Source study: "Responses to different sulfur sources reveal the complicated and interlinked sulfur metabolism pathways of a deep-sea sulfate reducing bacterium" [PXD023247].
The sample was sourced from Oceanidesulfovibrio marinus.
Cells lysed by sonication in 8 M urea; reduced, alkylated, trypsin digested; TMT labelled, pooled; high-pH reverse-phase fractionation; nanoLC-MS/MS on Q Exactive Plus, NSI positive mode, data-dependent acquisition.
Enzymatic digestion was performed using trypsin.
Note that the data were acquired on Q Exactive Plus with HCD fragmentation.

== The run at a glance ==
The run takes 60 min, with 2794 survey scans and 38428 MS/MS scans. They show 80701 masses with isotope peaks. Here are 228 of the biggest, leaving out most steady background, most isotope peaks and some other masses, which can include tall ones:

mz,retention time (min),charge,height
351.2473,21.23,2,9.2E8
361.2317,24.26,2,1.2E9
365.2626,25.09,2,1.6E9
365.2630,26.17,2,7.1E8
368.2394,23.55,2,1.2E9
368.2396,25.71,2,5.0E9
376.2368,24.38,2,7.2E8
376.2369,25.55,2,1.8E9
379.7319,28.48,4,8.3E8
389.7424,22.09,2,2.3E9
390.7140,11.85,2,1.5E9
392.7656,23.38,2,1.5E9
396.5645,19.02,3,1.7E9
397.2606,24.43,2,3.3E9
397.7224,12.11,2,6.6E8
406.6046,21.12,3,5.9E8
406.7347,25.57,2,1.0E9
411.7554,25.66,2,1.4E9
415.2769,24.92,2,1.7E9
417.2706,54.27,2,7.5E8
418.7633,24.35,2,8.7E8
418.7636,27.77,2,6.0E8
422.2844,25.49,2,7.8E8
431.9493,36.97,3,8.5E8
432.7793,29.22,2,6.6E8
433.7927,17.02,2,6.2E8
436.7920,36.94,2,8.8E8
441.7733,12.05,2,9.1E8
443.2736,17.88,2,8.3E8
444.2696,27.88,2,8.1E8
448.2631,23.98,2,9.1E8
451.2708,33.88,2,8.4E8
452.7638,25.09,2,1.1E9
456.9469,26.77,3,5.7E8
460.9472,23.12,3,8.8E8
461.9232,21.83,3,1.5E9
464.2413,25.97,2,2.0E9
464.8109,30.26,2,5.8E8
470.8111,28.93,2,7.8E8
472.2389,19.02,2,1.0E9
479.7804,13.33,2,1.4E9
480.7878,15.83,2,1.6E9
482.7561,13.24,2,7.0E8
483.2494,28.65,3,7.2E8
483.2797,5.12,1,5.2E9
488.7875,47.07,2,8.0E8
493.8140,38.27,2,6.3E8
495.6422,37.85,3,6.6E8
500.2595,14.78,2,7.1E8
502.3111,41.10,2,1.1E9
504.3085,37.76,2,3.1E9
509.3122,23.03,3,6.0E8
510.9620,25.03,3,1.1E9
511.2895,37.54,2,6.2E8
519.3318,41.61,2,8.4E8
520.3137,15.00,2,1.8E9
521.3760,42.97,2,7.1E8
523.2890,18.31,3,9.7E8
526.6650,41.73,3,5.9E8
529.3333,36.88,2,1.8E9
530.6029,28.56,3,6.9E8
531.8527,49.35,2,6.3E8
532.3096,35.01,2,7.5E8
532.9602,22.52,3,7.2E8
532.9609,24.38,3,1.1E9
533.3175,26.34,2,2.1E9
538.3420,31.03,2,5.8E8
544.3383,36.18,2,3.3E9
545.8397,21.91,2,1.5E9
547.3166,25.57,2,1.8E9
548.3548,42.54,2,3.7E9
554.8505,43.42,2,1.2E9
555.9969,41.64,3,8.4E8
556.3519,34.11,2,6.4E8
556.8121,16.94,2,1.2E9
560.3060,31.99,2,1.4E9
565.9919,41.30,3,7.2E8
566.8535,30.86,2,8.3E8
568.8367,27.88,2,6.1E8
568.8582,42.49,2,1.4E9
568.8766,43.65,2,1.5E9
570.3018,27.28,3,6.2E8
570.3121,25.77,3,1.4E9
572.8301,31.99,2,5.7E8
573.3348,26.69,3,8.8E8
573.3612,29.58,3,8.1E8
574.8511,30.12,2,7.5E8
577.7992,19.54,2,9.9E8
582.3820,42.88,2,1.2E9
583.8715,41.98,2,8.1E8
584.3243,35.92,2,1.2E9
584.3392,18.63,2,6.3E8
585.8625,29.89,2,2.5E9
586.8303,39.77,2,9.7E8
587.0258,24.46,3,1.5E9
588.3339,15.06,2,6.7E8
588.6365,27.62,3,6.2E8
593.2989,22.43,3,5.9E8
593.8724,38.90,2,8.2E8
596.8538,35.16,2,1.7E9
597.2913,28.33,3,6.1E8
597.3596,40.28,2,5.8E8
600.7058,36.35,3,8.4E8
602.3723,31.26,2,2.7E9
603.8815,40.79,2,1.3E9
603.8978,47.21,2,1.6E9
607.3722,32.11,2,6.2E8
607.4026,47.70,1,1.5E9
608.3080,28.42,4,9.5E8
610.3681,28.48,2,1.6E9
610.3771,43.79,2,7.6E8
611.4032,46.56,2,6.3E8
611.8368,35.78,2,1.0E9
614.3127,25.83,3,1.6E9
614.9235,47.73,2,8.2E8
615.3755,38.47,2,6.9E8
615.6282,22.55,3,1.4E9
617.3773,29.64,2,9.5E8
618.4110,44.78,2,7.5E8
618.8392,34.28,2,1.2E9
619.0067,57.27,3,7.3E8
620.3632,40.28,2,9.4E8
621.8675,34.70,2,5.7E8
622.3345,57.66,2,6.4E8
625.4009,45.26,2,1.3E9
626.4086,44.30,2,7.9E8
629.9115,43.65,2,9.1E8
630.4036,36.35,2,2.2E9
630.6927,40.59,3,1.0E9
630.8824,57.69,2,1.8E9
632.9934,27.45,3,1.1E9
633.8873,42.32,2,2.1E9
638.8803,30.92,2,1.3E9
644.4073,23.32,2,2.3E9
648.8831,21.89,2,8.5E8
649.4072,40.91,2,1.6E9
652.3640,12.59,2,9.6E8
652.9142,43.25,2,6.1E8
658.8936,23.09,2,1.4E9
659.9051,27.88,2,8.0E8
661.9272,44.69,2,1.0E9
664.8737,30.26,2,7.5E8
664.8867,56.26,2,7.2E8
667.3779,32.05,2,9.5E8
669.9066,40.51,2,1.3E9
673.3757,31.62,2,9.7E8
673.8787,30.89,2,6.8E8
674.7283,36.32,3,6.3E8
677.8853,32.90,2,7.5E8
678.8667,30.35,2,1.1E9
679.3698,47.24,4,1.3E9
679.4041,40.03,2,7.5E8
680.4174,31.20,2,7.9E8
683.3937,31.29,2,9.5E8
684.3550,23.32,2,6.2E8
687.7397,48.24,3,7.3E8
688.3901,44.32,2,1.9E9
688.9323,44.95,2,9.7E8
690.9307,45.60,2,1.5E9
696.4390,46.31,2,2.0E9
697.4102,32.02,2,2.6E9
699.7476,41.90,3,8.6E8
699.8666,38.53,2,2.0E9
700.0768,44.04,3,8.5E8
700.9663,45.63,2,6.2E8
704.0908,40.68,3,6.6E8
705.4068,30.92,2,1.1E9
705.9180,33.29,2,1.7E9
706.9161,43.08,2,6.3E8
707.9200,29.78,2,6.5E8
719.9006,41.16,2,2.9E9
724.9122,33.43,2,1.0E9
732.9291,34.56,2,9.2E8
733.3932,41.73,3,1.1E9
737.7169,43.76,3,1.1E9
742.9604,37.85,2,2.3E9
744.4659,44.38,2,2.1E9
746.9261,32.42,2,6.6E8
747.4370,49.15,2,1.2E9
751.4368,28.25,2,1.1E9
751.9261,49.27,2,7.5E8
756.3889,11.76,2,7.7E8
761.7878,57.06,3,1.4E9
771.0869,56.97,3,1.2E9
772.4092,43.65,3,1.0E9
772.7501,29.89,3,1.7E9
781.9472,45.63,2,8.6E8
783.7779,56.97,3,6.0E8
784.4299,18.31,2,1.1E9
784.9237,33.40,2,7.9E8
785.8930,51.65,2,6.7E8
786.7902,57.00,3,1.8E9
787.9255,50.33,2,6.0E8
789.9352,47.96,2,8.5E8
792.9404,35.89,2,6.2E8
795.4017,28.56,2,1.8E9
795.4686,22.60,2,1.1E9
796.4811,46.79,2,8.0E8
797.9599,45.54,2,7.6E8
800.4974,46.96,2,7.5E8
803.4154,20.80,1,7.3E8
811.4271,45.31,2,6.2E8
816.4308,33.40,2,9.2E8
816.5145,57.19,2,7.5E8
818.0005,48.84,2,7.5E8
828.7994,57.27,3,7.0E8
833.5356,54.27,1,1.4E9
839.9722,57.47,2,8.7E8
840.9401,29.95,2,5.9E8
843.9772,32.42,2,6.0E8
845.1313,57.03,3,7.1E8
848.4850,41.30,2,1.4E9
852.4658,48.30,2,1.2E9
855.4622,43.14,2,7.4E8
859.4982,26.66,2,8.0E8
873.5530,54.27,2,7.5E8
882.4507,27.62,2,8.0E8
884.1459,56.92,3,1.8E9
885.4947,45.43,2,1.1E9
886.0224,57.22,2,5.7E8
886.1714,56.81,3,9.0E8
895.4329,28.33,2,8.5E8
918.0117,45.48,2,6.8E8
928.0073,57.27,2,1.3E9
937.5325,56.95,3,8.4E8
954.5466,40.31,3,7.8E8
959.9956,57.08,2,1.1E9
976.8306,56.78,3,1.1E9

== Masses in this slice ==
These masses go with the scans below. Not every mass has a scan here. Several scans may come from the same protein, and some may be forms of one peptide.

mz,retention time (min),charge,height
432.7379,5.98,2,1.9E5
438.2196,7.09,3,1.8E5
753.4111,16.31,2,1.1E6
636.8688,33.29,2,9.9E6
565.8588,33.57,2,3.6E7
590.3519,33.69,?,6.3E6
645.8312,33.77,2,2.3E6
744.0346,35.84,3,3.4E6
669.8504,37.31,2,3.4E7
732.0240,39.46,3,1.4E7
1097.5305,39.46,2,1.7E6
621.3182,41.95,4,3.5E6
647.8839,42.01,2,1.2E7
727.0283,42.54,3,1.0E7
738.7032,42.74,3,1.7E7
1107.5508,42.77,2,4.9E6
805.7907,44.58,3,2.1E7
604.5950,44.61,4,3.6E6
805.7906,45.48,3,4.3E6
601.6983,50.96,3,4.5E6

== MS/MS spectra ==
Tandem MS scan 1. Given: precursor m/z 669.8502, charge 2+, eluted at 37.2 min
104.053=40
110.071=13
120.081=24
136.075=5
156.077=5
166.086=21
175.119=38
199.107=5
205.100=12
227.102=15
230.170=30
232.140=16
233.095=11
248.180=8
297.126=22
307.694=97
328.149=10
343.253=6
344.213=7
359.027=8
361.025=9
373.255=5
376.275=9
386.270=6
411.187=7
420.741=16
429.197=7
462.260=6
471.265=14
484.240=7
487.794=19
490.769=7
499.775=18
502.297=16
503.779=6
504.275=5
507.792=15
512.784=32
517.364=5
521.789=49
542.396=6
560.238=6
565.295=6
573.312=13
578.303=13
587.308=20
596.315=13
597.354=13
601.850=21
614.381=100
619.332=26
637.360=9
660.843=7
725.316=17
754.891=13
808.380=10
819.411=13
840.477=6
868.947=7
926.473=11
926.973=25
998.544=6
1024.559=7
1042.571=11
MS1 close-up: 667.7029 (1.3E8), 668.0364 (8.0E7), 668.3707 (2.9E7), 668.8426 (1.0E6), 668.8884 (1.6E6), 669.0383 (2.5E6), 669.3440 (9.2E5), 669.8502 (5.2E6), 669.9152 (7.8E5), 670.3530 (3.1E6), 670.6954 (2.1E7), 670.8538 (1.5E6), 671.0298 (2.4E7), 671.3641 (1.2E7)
Candidates, best first: {"[+229.1629]-RLDPETTMF": "99%"}
Identified fragments: b3 at 614.381, b7(2+) at 521.789, Imm-M at 104.053, b7-H2O(2+) at 512.784, tag ion at 230.170, Imm-F at 120.081, y2 at 297.126, y1 at 166.086, b8(2+) at 587.308, y6 at 725.316, b5(2+) at 420.741, internal PE at 227.102, b6(2+) at 471.265, b3-NH3 at 597.354, b8-H2O(2+) at 578.303, internal TM-CO at 205.100, internal TM at 233.095, b7 at 1042.571, internal PET at 328.149, precursor-H2O(2+) at 660.843, internal PETT at 429.197, b7-H2O at 1024.559, b5 at 840.477, internal PETTM at 560.238, b1 at 386.270, b6-H2O(2+) at 462.260, internal PE-CO at 199.107

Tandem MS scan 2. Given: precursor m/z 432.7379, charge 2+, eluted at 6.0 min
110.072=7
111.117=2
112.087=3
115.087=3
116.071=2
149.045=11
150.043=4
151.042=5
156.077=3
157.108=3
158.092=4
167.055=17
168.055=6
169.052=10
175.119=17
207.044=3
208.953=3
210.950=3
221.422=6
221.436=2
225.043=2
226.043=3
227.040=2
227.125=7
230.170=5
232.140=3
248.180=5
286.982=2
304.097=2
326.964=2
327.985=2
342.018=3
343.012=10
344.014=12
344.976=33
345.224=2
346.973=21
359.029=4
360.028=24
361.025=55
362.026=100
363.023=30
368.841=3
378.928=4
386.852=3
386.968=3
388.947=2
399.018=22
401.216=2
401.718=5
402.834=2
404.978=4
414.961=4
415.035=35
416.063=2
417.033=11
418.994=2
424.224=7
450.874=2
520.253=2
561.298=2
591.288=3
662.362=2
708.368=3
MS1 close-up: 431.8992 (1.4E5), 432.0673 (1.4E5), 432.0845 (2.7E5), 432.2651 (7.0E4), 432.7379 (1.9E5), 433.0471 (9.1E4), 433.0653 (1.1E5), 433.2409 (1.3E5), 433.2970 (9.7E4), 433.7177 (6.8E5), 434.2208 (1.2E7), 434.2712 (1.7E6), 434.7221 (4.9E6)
Candidates, best first: {"RFSEAVR": "80%"}
Identified fragments: y1 at 175.119, precursor-NH3(2+) at 424.224, y1-NH3 at 158.092, y1-H2O at 157.108, b5 at 591.288, y6 at 708.368, Imm-R-NH3 at 112.087, y5 at 561.298, y3 at 345.224, b4 at 520.253

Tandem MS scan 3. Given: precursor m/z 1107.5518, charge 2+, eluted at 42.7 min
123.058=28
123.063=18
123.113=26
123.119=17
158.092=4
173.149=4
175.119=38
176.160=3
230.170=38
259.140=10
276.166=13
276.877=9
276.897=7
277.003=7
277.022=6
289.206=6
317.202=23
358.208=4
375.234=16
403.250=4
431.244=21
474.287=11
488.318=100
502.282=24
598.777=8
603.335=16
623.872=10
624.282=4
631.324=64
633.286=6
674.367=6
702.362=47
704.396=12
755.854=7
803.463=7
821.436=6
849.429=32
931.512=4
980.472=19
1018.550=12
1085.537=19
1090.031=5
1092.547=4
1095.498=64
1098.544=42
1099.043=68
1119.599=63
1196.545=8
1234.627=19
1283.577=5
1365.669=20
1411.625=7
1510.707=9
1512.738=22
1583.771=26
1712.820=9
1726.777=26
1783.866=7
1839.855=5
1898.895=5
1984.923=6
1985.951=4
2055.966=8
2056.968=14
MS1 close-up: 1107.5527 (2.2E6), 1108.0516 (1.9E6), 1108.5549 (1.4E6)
Candidates, best first: {"[+229.1629]-SNAEAFMDTSQVTDIVTR": "99%"}
Identified fragments: y4 at 488.318, precursor-NH3(2+) at 1099.043, b4 at 631.324, b8 at 1095.498, y10 at 1119.599, b5 at 702.362, precursor-H2O(2+) at 1098.544, tag ion at 230.170, y1 at 175.119, b6 at 849.429, b14 at 1726.777, y14 at 1583.771, b3 at 502.282, b1 at 317.202, y13 at 1512.738, b2 at 431.244, y12 at 1365.669, b7 at 980.472, y11 at 1234.627, y3 at 375.234, y2 at 276.166, y9 at 1018.550, y6 at 704.396, a3 at 474.287, y2-NH3 at 259.140, y15 at 1712.820, b12 at 1510.707, b9 at 1196.545, y16 at 1783.866, y7 at 803.463, b11 at 1411.625, a5 at 674.367, a1 at 289.206, a6 at 821.436, b10 at 1283.577, b15 at 1839.855, y8 at 931.512, y3-NH3 at 358.208, a2 at 403.250, y1-NH3 at 158.092

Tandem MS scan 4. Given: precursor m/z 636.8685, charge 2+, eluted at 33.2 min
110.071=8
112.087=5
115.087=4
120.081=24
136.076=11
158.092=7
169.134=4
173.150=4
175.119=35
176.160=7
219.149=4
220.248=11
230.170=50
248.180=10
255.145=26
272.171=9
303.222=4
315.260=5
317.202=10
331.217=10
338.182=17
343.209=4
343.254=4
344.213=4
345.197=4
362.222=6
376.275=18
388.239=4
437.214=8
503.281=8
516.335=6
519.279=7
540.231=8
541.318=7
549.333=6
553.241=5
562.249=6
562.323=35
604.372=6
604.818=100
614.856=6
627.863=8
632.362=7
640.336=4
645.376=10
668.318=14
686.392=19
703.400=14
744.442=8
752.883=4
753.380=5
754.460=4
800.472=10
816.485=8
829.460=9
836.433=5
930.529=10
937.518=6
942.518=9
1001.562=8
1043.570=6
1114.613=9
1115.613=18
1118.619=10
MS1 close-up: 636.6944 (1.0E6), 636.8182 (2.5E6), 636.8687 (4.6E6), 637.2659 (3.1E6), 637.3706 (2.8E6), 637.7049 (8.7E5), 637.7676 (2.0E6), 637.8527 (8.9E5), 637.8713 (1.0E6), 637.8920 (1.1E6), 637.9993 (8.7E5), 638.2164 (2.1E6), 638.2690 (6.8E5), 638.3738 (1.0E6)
Candidates, best first: {"[+229.1629]-TGMLALNAPR": "99%"}
Identified fragments: tag ion at 230.170, y1 at 175.119, y2-NH3 at 255.145, b5 at 703.400, b1 at 331.217, b7 at 930.529, y9 at 942.518, y2 at 272.171, b6 at 816.485, b8 at 1001.562, precursor-H2O(2+) at 627.863, y1-NH3 at 158.092, b4 at 632.362, b3 at 519.279, a4 at 604.372, Imm-R-NH3 at 112.087, a1 at 303.222, y7 at 754.460, b2 at 388.239, y3 at 343.209

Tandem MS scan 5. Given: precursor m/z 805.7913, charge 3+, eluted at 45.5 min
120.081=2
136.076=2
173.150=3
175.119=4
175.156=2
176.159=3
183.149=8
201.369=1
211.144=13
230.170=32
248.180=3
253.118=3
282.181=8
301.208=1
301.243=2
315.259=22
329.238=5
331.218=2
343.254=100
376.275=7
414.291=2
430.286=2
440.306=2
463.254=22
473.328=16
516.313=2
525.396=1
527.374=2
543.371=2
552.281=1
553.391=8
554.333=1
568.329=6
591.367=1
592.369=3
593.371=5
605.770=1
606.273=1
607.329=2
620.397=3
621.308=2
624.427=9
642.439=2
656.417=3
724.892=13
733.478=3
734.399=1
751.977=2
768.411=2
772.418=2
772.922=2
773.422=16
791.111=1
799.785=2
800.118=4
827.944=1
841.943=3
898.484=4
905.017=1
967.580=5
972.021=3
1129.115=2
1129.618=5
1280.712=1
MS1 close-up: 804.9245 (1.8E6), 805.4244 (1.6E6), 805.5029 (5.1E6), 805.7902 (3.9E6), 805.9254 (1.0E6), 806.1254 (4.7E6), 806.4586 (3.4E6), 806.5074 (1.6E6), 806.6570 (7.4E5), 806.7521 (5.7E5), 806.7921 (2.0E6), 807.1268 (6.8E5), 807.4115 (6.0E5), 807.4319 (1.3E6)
Candidates, best first: {"[+229.1629]-TFEGNK[+229.1629]PTN[+0.9840]SFLFPK[+229.1629]": "98%"}
Identified fragments: tag ion at 230.170, y2 at 473.328, b9(2+) at 724.892, y1 at 376.275, b6(2+) at 568.329, y6 at 967.580, precursor-NH3(3+) at 800.118, b12(2+) at 898.484, y3 at 620.397, b11(2+) at 841.943, b13(2+) at 972.021, y4 at 733.478, precursor-H2O(3+) at 799.785, Imm-F at 120.081, b1 at 331.218, b3 at 607.329, b10(2+) at 768.411, y12(2+) at 905.017, y9 at 1280.712

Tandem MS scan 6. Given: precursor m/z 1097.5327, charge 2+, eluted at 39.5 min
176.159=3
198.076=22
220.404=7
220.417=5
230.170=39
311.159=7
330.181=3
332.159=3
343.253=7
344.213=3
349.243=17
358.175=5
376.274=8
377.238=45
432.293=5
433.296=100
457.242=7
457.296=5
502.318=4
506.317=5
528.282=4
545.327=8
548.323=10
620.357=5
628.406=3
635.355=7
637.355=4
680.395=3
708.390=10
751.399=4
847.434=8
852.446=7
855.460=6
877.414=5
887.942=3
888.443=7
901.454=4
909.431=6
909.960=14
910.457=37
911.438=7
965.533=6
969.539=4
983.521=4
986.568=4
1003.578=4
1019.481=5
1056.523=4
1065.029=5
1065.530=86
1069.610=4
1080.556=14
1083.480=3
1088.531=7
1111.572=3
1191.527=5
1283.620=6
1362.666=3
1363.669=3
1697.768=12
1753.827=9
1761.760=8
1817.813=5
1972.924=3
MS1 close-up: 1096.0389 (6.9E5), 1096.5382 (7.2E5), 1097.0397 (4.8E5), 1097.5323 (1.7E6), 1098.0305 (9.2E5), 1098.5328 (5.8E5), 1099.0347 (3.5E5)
Candidates, best first: {"[+229.1629]-FPAYFQQGDM[+15.9949]ESN[+0.9840]GK[+229.1629]": "99%"}
Identified fragments: y2 at 433.296, precursor-CH4SO(2+) at 1065.530, b1 at 377.238, tag ion at 230.170, a1 at 349.243, b13-CH4SO at 1697.768, b4 at 708.390, y3 at 548.323, y14-CH4SO at 1753.827, b13 at 1761.760, b3 at 545.327, y1 at 376.274, y6-CH4SO at 847.434, y4 at 635.355, y6 at 911.438, precursor-H2O(2+) at 1088.531, b9 at 1283.620, b5 at 855.460, y8-CH4SO at 1019.481, y14 at 1817.813, b6 at 983.521, b7 at 1111.572, a4 at 680.395, internal PAY at 332.159, y8 at 1083.480

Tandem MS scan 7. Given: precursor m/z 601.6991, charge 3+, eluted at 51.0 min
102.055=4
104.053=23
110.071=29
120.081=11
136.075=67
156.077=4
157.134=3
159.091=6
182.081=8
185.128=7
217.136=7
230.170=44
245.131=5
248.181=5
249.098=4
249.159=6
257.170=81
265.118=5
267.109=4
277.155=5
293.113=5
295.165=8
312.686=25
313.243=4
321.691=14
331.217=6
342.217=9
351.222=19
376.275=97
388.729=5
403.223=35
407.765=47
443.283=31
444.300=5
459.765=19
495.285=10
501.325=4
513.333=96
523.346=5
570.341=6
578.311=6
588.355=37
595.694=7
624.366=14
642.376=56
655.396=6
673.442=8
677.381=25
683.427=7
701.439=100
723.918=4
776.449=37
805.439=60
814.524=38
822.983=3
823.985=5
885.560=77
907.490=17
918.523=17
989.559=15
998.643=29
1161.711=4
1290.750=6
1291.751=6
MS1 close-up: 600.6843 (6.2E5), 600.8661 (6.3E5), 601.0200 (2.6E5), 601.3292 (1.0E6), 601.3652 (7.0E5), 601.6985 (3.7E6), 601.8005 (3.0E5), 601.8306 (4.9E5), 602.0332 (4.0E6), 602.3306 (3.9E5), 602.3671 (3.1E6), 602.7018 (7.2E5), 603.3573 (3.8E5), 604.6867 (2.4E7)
Candidates, best first: {"[+229.1629]-TLGSLIALYEHK[+229.1629]": "99%"}
Identified fragments: b5 at 701.439, y1 at 376.275, y2 at 513.333, y2(2+) at 257.170, b7 at 885.560, Imm-Y at 136.075, y4 at 805.439, y3 at 642.376, tag ion at 230.170, b6 at 814.524, b4 at 588.355, y4(2+) at 403.223, Imm-H at 110.071, b8 at 998.643, y3-H2O(2+) at 312.686, y5(2+) at 459.765, y5 at 918.523, y6 at 989.559, y3(2+) at 321.691, y3-H2O at 624.366, y6(2+) at 495.285, a5 at 673.442, precursor-H2O(3+) at 595.694, b5-H2O at 683.427, internal IA at 185.128, internal LY-CO at 249.159, b4-H2O at 570.341, b10 13C at 1291.751, b10 at 1290.750, b1 at 331.217, internal YE at 293.113, internal YE-CO at 265.118, internal LY at 277.155, b2 at 444.300, internal EH-H2O at 249.098, b3 at 501.325, b9 at 1161.711, Imm-E at 102.055, internal EH at 267.109, internal IA-CO at 157.134

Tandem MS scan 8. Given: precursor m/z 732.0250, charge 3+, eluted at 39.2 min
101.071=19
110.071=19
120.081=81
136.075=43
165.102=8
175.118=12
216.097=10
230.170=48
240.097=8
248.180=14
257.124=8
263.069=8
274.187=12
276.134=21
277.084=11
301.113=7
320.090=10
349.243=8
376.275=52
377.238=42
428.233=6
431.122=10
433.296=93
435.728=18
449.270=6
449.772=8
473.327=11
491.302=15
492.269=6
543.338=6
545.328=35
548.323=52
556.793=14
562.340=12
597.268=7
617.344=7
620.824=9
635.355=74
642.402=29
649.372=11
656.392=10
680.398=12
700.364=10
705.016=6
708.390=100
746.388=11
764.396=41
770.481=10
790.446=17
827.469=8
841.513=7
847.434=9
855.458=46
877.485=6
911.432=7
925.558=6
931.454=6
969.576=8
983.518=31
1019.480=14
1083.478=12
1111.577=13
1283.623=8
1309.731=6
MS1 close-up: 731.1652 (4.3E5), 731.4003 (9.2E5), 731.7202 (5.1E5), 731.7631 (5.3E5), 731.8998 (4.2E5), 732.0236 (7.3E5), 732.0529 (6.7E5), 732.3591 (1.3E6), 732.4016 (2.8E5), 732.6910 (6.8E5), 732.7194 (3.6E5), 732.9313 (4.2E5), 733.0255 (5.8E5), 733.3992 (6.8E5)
Same neutral mass as scan 6, in a different charge state and at about the same time. The peaks in common include scan 6's b7, b9, y1, y2, y3, y4, y6 and y8.
Candidates, best first: {"[+229.1629]-FPAYFQQGDM[+15.9949]ESN[+0.9840]GK[+229.1629]": "99%"}
Identified fragments: b4 at 708.390, y2 at 433.296, Imm-F at 120.081, y4 at 635.355, y1 at 376.275, y3 at 548.323, tag ion at 230.170, b5 at 855.458, Imm-Y at 136.075, b1 at 377.238, y5 at 764.396, b3 at 545.328, b6 at 983.518, internal FQ at 276.134, Imm-Q at 101.071, y8-CH4SO at 1019.480, b7 at 1111.577, y8 at 1083.478, a4 at 680.398, y5-H2O at 746.388, internal M[+15.9949]E at 277.084, internal GDM[+15.9949] at 320.090, y6-CH4SO at 847.434, internal QQ at 257.124, a5 at 827.469, a1 at 349.243, b9 at 1283.623, internal DM[+15.9949] at 263.069, y6 at 911.432, internal QGD at 301.113, y9-H2O(2+) at 597.268, y4-H2O at 617.344

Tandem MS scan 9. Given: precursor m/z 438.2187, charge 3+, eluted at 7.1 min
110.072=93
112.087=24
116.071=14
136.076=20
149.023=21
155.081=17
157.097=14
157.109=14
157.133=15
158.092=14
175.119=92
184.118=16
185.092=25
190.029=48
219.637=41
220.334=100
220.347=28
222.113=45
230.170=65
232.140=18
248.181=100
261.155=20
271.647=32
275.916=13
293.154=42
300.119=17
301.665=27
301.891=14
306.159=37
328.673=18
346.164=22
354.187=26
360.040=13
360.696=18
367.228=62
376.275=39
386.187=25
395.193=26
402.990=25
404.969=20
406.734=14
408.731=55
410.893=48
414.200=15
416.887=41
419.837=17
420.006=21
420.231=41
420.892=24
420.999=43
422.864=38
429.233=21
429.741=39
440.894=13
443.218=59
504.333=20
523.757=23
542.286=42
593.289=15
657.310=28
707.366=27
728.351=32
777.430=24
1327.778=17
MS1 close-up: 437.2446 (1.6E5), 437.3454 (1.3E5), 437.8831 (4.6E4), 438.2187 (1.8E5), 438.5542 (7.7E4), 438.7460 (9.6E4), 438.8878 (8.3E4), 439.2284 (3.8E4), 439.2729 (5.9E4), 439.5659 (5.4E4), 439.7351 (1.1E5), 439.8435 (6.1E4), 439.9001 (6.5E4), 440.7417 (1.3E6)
Candidates, best first: {"[+229.1629]-HAM[+15.9949]ADVHMR": "99%"}
Identified fragments: Imm-H at 110.072, y1 at 175.119, tag ion at 230.170, b1 at 367.228, y3 at 443.218, y3(2+) at 222.113, b3(2+) at 293.154, y4 at 542.286, b2(2+) at 219.637, precursor-CH4SO(3+) at 416.887, y2 at 306.159, y4(2+) at 271.647, y6 at 728.351, y5 at 657.310, b5-CH4SO at 707.366, b5(2+) at 386.187, Imm-R-NH3 at 112.087, b4(2+) at 328.673, b1(2+) at 184.118, y1-H2O at 157.109, y1-NH3 at 158.092

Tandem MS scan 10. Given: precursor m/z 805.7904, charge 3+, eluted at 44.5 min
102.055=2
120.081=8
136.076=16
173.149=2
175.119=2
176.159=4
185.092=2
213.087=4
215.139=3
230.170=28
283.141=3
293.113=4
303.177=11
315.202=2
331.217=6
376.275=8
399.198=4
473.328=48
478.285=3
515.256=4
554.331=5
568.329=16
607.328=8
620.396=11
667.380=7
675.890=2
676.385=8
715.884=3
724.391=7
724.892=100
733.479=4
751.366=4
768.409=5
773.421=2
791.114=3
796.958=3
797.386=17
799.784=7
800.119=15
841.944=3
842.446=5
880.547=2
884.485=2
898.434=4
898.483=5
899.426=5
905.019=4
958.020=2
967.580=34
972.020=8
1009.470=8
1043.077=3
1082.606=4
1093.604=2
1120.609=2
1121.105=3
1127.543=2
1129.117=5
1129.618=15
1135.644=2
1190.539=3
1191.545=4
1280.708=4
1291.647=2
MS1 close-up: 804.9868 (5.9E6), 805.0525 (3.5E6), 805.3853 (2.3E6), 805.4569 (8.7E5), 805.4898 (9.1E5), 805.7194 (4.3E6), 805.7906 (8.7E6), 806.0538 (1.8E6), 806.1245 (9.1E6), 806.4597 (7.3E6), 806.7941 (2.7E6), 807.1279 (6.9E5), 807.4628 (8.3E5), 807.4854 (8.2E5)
The same precursor as scan 5. Recurring here: scan 5's b13(2+), y1, y2, y3, y4, y6, y9 and y12(2+).
Candidates, best first: {"[+229.1629]-TFEGNK[+229.1629]PTN[+0.9840]SFLFPK[+229.1629]": "99%"}
Identified fragments: b9(2+) at 724.892, y2 at 473.328, y6 at 967.580, tag ion at 230.170, b6(2+) at 568.329, precursor-NH3(3+) at 800.119, y3 at 620.396, y1 at 376.275, Imm-F at 120.081, b13(2+) at 972.020, b3 at 607.328, precursor-H2O(3+) at 799.784, b8(2+) at 667.380, b1 at 331.217, b10(2+) at 768.409, b12(2+) at 898.483, b11(2+) 13C at 842.446, y4 at 733.479, y12(2+) at 905.019, y7 at 1082.606, y9 at 1280.708, y14(2+) at 1043.077, b11(2+) at 841.944, b9-H2O(2+) at 715.884, b2 at 478.285, y5 at 880.547, Imm-E at 102.055, b6 at 1135.644

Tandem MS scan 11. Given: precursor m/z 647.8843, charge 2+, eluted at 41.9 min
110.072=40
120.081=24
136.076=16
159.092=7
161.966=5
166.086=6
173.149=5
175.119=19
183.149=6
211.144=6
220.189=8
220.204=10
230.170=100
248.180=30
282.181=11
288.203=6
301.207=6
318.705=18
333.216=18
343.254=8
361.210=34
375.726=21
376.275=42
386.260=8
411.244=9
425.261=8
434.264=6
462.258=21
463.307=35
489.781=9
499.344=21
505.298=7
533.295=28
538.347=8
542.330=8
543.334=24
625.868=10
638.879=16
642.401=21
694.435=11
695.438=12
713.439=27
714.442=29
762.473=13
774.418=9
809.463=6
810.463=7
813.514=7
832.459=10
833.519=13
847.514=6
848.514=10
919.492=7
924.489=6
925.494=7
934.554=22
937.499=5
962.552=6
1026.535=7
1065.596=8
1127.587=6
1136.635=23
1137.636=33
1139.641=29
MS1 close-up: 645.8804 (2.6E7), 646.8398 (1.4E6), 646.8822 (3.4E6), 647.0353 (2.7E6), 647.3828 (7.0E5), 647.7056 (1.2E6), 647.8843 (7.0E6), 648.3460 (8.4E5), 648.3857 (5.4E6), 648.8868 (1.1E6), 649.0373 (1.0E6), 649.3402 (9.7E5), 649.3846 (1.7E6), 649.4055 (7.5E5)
Candidates, best first: {"[+229.1629]-MTALWSK[+229.1629]": "98%"}
Identified fragments: tag ion at 230.170, y1 at 376.275, y2 at 463.307, b1 at 361.210, b3 at 533.295, y6 at 934.554, b2 at 462.258, a1 at 333.216, precursor-H2O(2+) at 638.879, y4 at 762.473, b5 at 832.459, b6 at 919.492, Imm-W at 159.092, a3 at 505.298, a2 at 434.264
Apparently also in the isolation window: [+229.1629]-IAEVAVTTDDGVLHIR (3+), giving y1 at 175.119, y2 at 288.203, y3 at 425.261, y4 at 538.347, b3 at 543.334, b4 at 642.401, y6 at 694.435, b5 at 713.439, y7 at 809.463, y8 at 924.489

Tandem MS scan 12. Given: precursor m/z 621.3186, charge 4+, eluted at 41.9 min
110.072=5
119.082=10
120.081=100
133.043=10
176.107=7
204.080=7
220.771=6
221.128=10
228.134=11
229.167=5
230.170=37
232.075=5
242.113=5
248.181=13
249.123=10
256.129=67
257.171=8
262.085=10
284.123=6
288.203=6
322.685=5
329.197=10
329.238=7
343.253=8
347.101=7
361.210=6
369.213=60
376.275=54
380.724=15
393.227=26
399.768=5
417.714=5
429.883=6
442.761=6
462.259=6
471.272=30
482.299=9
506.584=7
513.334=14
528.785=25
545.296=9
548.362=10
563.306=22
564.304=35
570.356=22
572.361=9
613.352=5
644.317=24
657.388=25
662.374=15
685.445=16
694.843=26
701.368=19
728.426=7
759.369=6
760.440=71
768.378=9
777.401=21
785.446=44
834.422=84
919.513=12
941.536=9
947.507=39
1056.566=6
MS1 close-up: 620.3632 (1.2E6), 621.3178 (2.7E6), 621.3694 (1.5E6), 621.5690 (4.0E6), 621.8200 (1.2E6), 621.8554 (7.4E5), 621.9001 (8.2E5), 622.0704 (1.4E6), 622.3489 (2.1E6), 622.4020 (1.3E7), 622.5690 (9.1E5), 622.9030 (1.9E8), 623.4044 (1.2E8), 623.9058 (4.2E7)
Candidates, best first: unidentified

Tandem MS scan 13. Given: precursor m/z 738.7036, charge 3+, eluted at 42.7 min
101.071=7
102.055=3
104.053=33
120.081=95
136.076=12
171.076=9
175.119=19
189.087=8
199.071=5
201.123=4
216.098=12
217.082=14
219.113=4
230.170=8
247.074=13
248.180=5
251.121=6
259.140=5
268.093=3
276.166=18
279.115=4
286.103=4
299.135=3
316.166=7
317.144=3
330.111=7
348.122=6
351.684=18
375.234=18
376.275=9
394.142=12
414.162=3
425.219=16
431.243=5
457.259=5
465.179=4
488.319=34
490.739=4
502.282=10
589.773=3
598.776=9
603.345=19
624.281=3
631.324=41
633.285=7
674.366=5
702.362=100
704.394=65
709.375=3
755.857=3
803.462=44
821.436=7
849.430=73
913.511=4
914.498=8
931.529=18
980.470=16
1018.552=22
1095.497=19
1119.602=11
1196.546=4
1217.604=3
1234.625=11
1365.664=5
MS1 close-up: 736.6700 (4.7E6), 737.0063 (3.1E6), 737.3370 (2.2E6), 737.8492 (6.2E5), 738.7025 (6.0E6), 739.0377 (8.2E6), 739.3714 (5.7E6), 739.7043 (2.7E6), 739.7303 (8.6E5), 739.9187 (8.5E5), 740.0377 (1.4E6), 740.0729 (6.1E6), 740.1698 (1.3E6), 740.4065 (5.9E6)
The same neutral mass as scan 3, in a different charge state and at about the same time. Recurring here: that scan's y3, y4, y6, y7, y9, y10, y11 and y12.
Candidates, best first: {"[+229.1629]-SNAEAFMDTSQVTDIVTR": "99%"}
Identified fragments: b5 at 702.362, Imm-F at 120.081, b6 at 849.430, y6 at 704.394, y7 at 803.462, b4 at 631.324, y4 at 488.319, Imm-M at 104.053, y9 at 1018.552, b8 at 1095.497, y1 at 175.119, y5 at 603.345, y2 at 276.166, y3 at 375.234, b7 at 980.470, internal DT at 217.082, internal MD at 247.074, internal SQ at 216.098, internal FMD at 394.142, y11 at 1234.625, y10 at 1119.602, b3 at 502.282, internal TS-H2O at 171.076, y8-NH3 at 914.498, internal TS at 189.087, tag ion at 230.170, Imm-Q at 101.071, a6 at 821.436, internal MDT-H2O at 330.111, internal FM-CO at 251.121, internal MDT at 348.122, a5 at 674.366, internal DT-H2O at 199.071, b2 at 431.243, y12 at 1365.664, y2-NH3 at 259.140, y8-H2O(2+) at 457.259, internal AFMD at 465.179, internal AF at 219.113, internal VT at 201.123, b9 at 1196.546, internal FM at 279.115, y8-H2O at 913.511, Imm-E at 102.055, y11-NH3 at 1217.604, internal TSQ at 317.144, internal TSQ-H2O at 299.135

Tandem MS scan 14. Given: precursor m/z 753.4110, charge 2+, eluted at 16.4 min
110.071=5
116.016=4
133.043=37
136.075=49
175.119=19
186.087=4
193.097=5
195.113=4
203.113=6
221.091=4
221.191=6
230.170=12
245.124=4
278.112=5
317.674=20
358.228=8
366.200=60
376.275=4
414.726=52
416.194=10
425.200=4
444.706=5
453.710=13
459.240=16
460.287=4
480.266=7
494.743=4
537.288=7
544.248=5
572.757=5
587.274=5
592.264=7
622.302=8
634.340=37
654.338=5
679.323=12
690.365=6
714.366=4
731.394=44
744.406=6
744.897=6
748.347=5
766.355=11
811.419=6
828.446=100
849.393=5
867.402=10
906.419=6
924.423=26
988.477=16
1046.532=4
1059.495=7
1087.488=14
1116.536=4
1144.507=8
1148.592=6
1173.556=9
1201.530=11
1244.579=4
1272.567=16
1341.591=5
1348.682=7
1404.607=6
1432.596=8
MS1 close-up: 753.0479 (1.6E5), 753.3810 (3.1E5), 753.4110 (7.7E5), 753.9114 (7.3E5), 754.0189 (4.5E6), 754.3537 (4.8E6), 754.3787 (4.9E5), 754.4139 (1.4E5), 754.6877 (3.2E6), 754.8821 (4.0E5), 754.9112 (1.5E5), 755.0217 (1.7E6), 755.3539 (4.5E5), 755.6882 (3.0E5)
Candidates, best first: {"[+229.1629]-QSGTNTVEVVSR": "90%"}
Identified fragments: y1 at 175.119, tag ion at 230.170, b1 at 358.228, y11 at 1148.592, precursor-H2O(2+) at 744.406, precursor-NH3(2+) at 744.897, b8 at 1046.532, y4 at 460.287, y2-NH3 at 245.124
Apparently also in the isolation window: [+229.1629]-NDYGSTGYGGAC[+57.0215]PPPGPAHR (3+), giving b2 at 459.240, y4 at 480.266, y5 at 537.288, b3 at 622.302, y6 at 634.340, b4 at 679.323, y7 at 731.394, b5 at 766.355, y8 at 828.446, b6 at 867.402, b7 at 924.423, y9 at 988.477, b8 at 1087.488, y11 at 1116.536, b9 at 1144.507, y12 at 1173.556, b10 at 1201.530, b11 at 1272.567, b12 at 1432.596

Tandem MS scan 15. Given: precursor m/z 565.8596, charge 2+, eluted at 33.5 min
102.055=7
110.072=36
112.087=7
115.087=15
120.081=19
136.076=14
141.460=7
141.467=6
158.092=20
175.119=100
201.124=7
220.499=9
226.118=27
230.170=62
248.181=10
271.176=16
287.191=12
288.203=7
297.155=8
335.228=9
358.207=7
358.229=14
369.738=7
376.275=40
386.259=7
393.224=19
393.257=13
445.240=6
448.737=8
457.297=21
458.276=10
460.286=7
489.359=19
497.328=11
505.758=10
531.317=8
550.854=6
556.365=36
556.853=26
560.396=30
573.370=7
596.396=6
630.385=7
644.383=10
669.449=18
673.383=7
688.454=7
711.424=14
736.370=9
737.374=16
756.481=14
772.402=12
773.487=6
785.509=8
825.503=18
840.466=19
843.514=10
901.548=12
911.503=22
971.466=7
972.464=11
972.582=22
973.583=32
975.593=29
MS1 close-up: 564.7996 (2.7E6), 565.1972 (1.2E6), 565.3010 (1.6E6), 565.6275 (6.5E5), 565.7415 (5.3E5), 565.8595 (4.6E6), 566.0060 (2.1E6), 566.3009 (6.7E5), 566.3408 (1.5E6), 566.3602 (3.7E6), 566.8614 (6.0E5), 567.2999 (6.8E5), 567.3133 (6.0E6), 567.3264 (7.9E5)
Candidates, best first: {"[+229.1629]-GAVVLSSLR": "99%"}
Identified fragments: y1 at 175.119, tag ion at 230.170, b4 at 556.365, precursor-H2O(2+) at 556.853, b3 at 457.297, y1-NH3 at 158.092, b5 at 669.449, b7-H2O at 825.503, y2-NH3 at 271.176, b2 at 358.229, b6 at 756.481, b1 at 287.191, b7 at 843.514, y2 at 288.203, Imm-R-NH3 at 112.087, y3-NH3 at 358.207, y4-NH3 at 445.240, y7 at 773.487

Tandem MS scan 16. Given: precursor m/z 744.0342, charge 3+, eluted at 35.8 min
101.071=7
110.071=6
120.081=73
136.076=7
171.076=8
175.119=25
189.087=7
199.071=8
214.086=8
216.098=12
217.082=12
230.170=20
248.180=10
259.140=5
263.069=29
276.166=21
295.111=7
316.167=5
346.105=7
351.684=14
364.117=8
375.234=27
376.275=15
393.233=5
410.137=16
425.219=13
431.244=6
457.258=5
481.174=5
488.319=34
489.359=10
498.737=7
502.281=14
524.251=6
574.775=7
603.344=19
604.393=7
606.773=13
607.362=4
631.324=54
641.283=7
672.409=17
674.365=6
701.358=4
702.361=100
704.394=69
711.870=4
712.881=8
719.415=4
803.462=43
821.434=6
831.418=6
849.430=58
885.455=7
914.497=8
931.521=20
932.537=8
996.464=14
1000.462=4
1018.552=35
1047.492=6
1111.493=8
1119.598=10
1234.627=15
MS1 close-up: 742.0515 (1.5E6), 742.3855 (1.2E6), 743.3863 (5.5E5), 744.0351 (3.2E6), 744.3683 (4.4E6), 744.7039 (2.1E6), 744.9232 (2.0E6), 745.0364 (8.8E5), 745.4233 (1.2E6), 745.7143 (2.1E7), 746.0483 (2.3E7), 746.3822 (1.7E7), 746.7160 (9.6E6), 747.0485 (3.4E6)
Relative to scan 3, the neutral mass is about 15.99 Da heavier. The peaks in common include that scan's y3, y4, y6, y7, y8, y9, y10 and y11. Moved by the same mass: scan 3's b7 to 996.464, b8 to 1111.493.
Candidates, best first: {"[+229.1629]-SNAEAFM[+15.9949]DTSQVTDIVTR": "99%"}
Identified fragments: b5 at 702.361, Imm-F at 120.081, y6 at 704.394, b6 at 849.430, b4 at 631.324, y7 at 803.462, y9 at 1018.552, y4 at 488.319, internal M[+15.9949]D at 263.069, y3 at 375.234, y1 at 175.119, y2 at 276.166, y8 at 931.521, tag ion at 230.170, y5 at 603.344, internal FM[+15.9949]D at 410.137, y11 at 1234.627, b7 at 996.464, b3 at 502.281, internal SQ at 216.098, internal DT at 217.082, y10 at 1119.598, internal TS-H2O at 171.076, y8-NH3 at 914.497, internal DT-H2O at 199.071, b8 at 1111.493, internal M[+15.9949]DT at 364.117, internal TS at 189.087, internal FM[+15.9949] at 295.111, internal M[+15.9949]DT-H2O at 346.105, Imm-Q at 101.071, a6 at 821.434, b6-H2O at 831.418, b2 at 431.244, b8-CH4SO at 1047.492, a5 at 674.365, y8-H2O(2+) at 457.258, y7-H2O(2+) at 393.233, y2-NH3 at 259.140, internal AFM[+15.9949]D at 481.174

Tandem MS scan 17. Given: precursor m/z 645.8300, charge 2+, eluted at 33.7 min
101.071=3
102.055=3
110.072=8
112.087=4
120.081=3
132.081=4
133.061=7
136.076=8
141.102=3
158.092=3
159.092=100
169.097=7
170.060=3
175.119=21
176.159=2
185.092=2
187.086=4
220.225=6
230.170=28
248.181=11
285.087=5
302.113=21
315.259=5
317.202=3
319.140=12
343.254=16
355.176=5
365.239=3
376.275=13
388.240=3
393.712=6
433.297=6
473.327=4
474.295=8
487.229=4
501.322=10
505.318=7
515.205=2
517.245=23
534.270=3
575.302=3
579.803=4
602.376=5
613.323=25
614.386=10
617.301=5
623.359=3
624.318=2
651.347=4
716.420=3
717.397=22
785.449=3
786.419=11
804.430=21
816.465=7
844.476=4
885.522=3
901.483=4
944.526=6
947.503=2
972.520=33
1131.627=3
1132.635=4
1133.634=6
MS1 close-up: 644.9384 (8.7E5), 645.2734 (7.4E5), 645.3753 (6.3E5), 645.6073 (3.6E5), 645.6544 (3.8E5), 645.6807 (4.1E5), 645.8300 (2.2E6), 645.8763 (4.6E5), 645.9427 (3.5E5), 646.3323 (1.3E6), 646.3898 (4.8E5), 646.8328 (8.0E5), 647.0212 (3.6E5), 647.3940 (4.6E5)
Candidates, best first: {"[+229.1629]-SALTDSPAWN": "99%"}
Identified fragments: Imm-W at 159.092, b8 at 972.520, tag ion at 230.170, b5 at 717.397, y2-NH3 at 302.113, b6 at 804.430, y2 at 319.140, b6-H2O at 786.419, b3 at 501.322, internal PA at 169.097, y1 at 133.061, a8 at 944.526, internal PAW at 355.176, b4 at 602.376, a3 at 473.327, y4 at 487.229, b7 at 901.483, b2 at 388.240, internal PA-CO at 141.102, b1 at 317.202, internal SP at 185.092

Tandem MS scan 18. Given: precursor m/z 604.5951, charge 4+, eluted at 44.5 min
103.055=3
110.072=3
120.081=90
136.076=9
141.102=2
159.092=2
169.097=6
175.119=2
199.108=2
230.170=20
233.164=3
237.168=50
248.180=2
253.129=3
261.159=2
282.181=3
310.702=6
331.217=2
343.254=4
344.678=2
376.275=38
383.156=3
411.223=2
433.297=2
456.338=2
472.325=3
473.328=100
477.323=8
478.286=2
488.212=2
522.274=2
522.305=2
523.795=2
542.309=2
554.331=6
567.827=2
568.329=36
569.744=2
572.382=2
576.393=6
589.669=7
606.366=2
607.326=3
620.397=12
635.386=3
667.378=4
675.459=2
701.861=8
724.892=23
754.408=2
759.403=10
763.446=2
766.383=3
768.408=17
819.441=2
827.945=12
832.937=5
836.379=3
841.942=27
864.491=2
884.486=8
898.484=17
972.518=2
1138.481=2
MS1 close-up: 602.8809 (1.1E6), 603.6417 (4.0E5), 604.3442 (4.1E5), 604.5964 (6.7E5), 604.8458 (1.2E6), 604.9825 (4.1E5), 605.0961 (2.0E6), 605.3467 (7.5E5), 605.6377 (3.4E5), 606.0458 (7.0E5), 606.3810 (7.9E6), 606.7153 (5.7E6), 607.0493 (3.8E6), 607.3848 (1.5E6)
Same neutral mass as scan 5, at another charge. Shared peaks include that scan's b6(2+), b9(2+), b10(2+), b11(2+), b12(2+), y1, y2 and y3.
Candidates, best first: {"[+229.1629]-TFEGNK[+229.1629]PTN[+0.9840]SFLFPK[+229.1629]": "98%"}
Identified fragments: y2 at 473.328, Imm-F at 120.081, y2(2+) at 237.168, y1 at 376.275, b6(2+) at 568.329, b11(2+) at 841.942, b9(2+) at 724.892, tag ion at 230.170, b12(2+) at 898.484, b10(2+) at 768.408, y3 at 620.397, b10-H2O(2+) at 759.403, y3(2+) at 310.702, b11-H2O(2+) at 832.937, b8(2+) at 667.378, internal FL-CO at 233.164, b3 at 607.326, internal PT at 199.108, b1 at 331.217, b2 at 478.286, internal FL at 261.159

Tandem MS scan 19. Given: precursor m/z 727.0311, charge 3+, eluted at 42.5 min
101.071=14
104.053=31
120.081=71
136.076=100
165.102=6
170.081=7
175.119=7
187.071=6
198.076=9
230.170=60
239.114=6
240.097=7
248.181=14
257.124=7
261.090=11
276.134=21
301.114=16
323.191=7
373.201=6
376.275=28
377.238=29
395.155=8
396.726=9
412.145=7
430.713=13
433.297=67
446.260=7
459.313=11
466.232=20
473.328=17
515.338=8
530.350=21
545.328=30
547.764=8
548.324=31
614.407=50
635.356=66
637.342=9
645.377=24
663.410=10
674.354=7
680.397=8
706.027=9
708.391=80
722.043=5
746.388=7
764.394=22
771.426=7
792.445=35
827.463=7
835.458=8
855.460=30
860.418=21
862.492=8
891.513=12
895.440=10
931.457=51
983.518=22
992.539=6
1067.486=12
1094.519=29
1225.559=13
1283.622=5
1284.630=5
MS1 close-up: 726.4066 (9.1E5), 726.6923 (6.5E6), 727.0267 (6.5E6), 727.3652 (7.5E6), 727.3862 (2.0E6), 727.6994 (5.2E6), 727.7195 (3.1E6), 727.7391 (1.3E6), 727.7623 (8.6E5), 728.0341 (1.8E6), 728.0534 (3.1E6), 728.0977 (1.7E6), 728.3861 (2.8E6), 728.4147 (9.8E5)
Candidates, best first: {"[+229.1629]-FPAYFQQGDMESN[+0.9840]GK[+229.1629] at M+1": "90%"}
Identified fragments: Imm-Y at 136.076, b4 at 708.391, Imm-F at 120.081, y2 at 433.297, y4 at 635.356, tag ion at 230.170, y3 at 548.324, Imm-M at 104.053, b3 at 545.328, b5 at 855.460, b1 at 377.238, y1 at 376.275, y5 at 764.394, b6 at 983.518, internal FQ at 276.134, internal QGD at 301.114, Imm-Q at 101.071, y8 at 1067.486, internal ME at 261.090, y6 at 895.440, a4 at 680.397, y5-H2O at 746.388, internal QQ at 257.124, a5 at 827.463, b9 13C at 1284.630, b9 at 1283.622

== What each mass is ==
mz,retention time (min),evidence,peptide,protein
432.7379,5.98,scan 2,RFSEAVR (uncertain),"pgi, if the peptide is right"
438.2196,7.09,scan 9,[+229.1629]-HAM[+15.9949]ADVHMR,pgi
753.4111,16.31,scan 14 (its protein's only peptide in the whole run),[+229.1629]-QSGTNTVEVVSR,Efflux RND transporter permease subunit (A0ABX6NKQ5) (rests on one peptide)
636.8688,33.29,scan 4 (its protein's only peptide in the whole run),[+229.1629]-TGMLALNAPR,HdeD family acid-resistance protein (A0A6P1ZQP0) (rests on one peptide)
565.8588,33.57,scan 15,[+229.1629]-GAVVLSSLR,Methyl-accepting transducer domain-containing protein (A0ABX6NE01)
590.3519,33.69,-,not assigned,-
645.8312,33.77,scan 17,[+229.1629]-SALTDSPAWN,pgi
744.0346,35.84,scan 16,[+229.1629]-SNAEAFM[+15.9949]DTSQVTDIVTR,Methyl-accepting transducer domain-containing protein (A0ABX6NE01)
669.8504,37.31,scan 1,[+229.1629]-RLDPETTMF,pgi
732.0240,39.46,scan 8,[+229.1629]-FPAYFQQGDM[+15.9949]ESN[+0.9840]GK[+229.1629],pgi
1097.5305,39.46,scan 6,[+229.1629]-FPAYFQQGDM[+15.9949]ESN[+0.9840]GK[+229.1629],pgi
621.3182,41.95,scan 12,not assigned,-
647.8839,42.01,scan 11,[+229.1629]-MTALWSK[+229.1629],Methyl-accepting transducer domain-containing protein (A0ABX6NE01)
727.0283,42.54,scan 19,[+229.1629]-FPAYFQQGDMESN[+0.9840]GK[+229.1629] at M+1,pgi
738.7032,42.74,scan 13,[+229.1629]-SNAEAFMDTSQVTDIVTR,Methyl-accepting transducer domain-containing protein (A0ABX6NE01)
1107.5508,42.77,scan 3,[+229.1629]-SNAEAFMDTSQVTDIVTR,Methyl-accepting transducer domain-containing protein (A0ABX6NE01)
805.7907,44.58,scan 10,[+229.1629]-TFEGNK[+229.1629]PTN[+0.9840]SFLFPK[+229.1629],pgi
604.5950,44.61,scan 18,[+229.1629]-TFEGNK[+229.1629]PTN[+0.9840]SFLFPK[+229.1629],pgi
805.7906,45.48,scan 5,[+229.1629]-TFEGNK[+229.1629]PTN[+0.9840]SFLFPK[+229.1629],pgi
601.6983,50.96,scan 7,[+229.1629]-TLGSLIALYEHK[+229.1629],pgi

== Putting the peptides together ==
- Scans 1, 5, 6, 7, 8, 9, 10, 17, 18 and 19: 6 peptides of Glucose-6-phosphate isomerase (pgi, A0ABX6NKC6). These scans cover residues 2-11, 18-26, 196-204, 346-360, 463-477 and 482-493 of its 552 residues. Scan 2 may belong here too.
- Scans 3, 11, 13, 15 and 16: 3 peptides of Methyl-accepting transducer domain-containing protein (E8L03_04810, A0ABX6NE01). These scans cover residues 90-96, 458-475 and 528-536 of its 606 residues.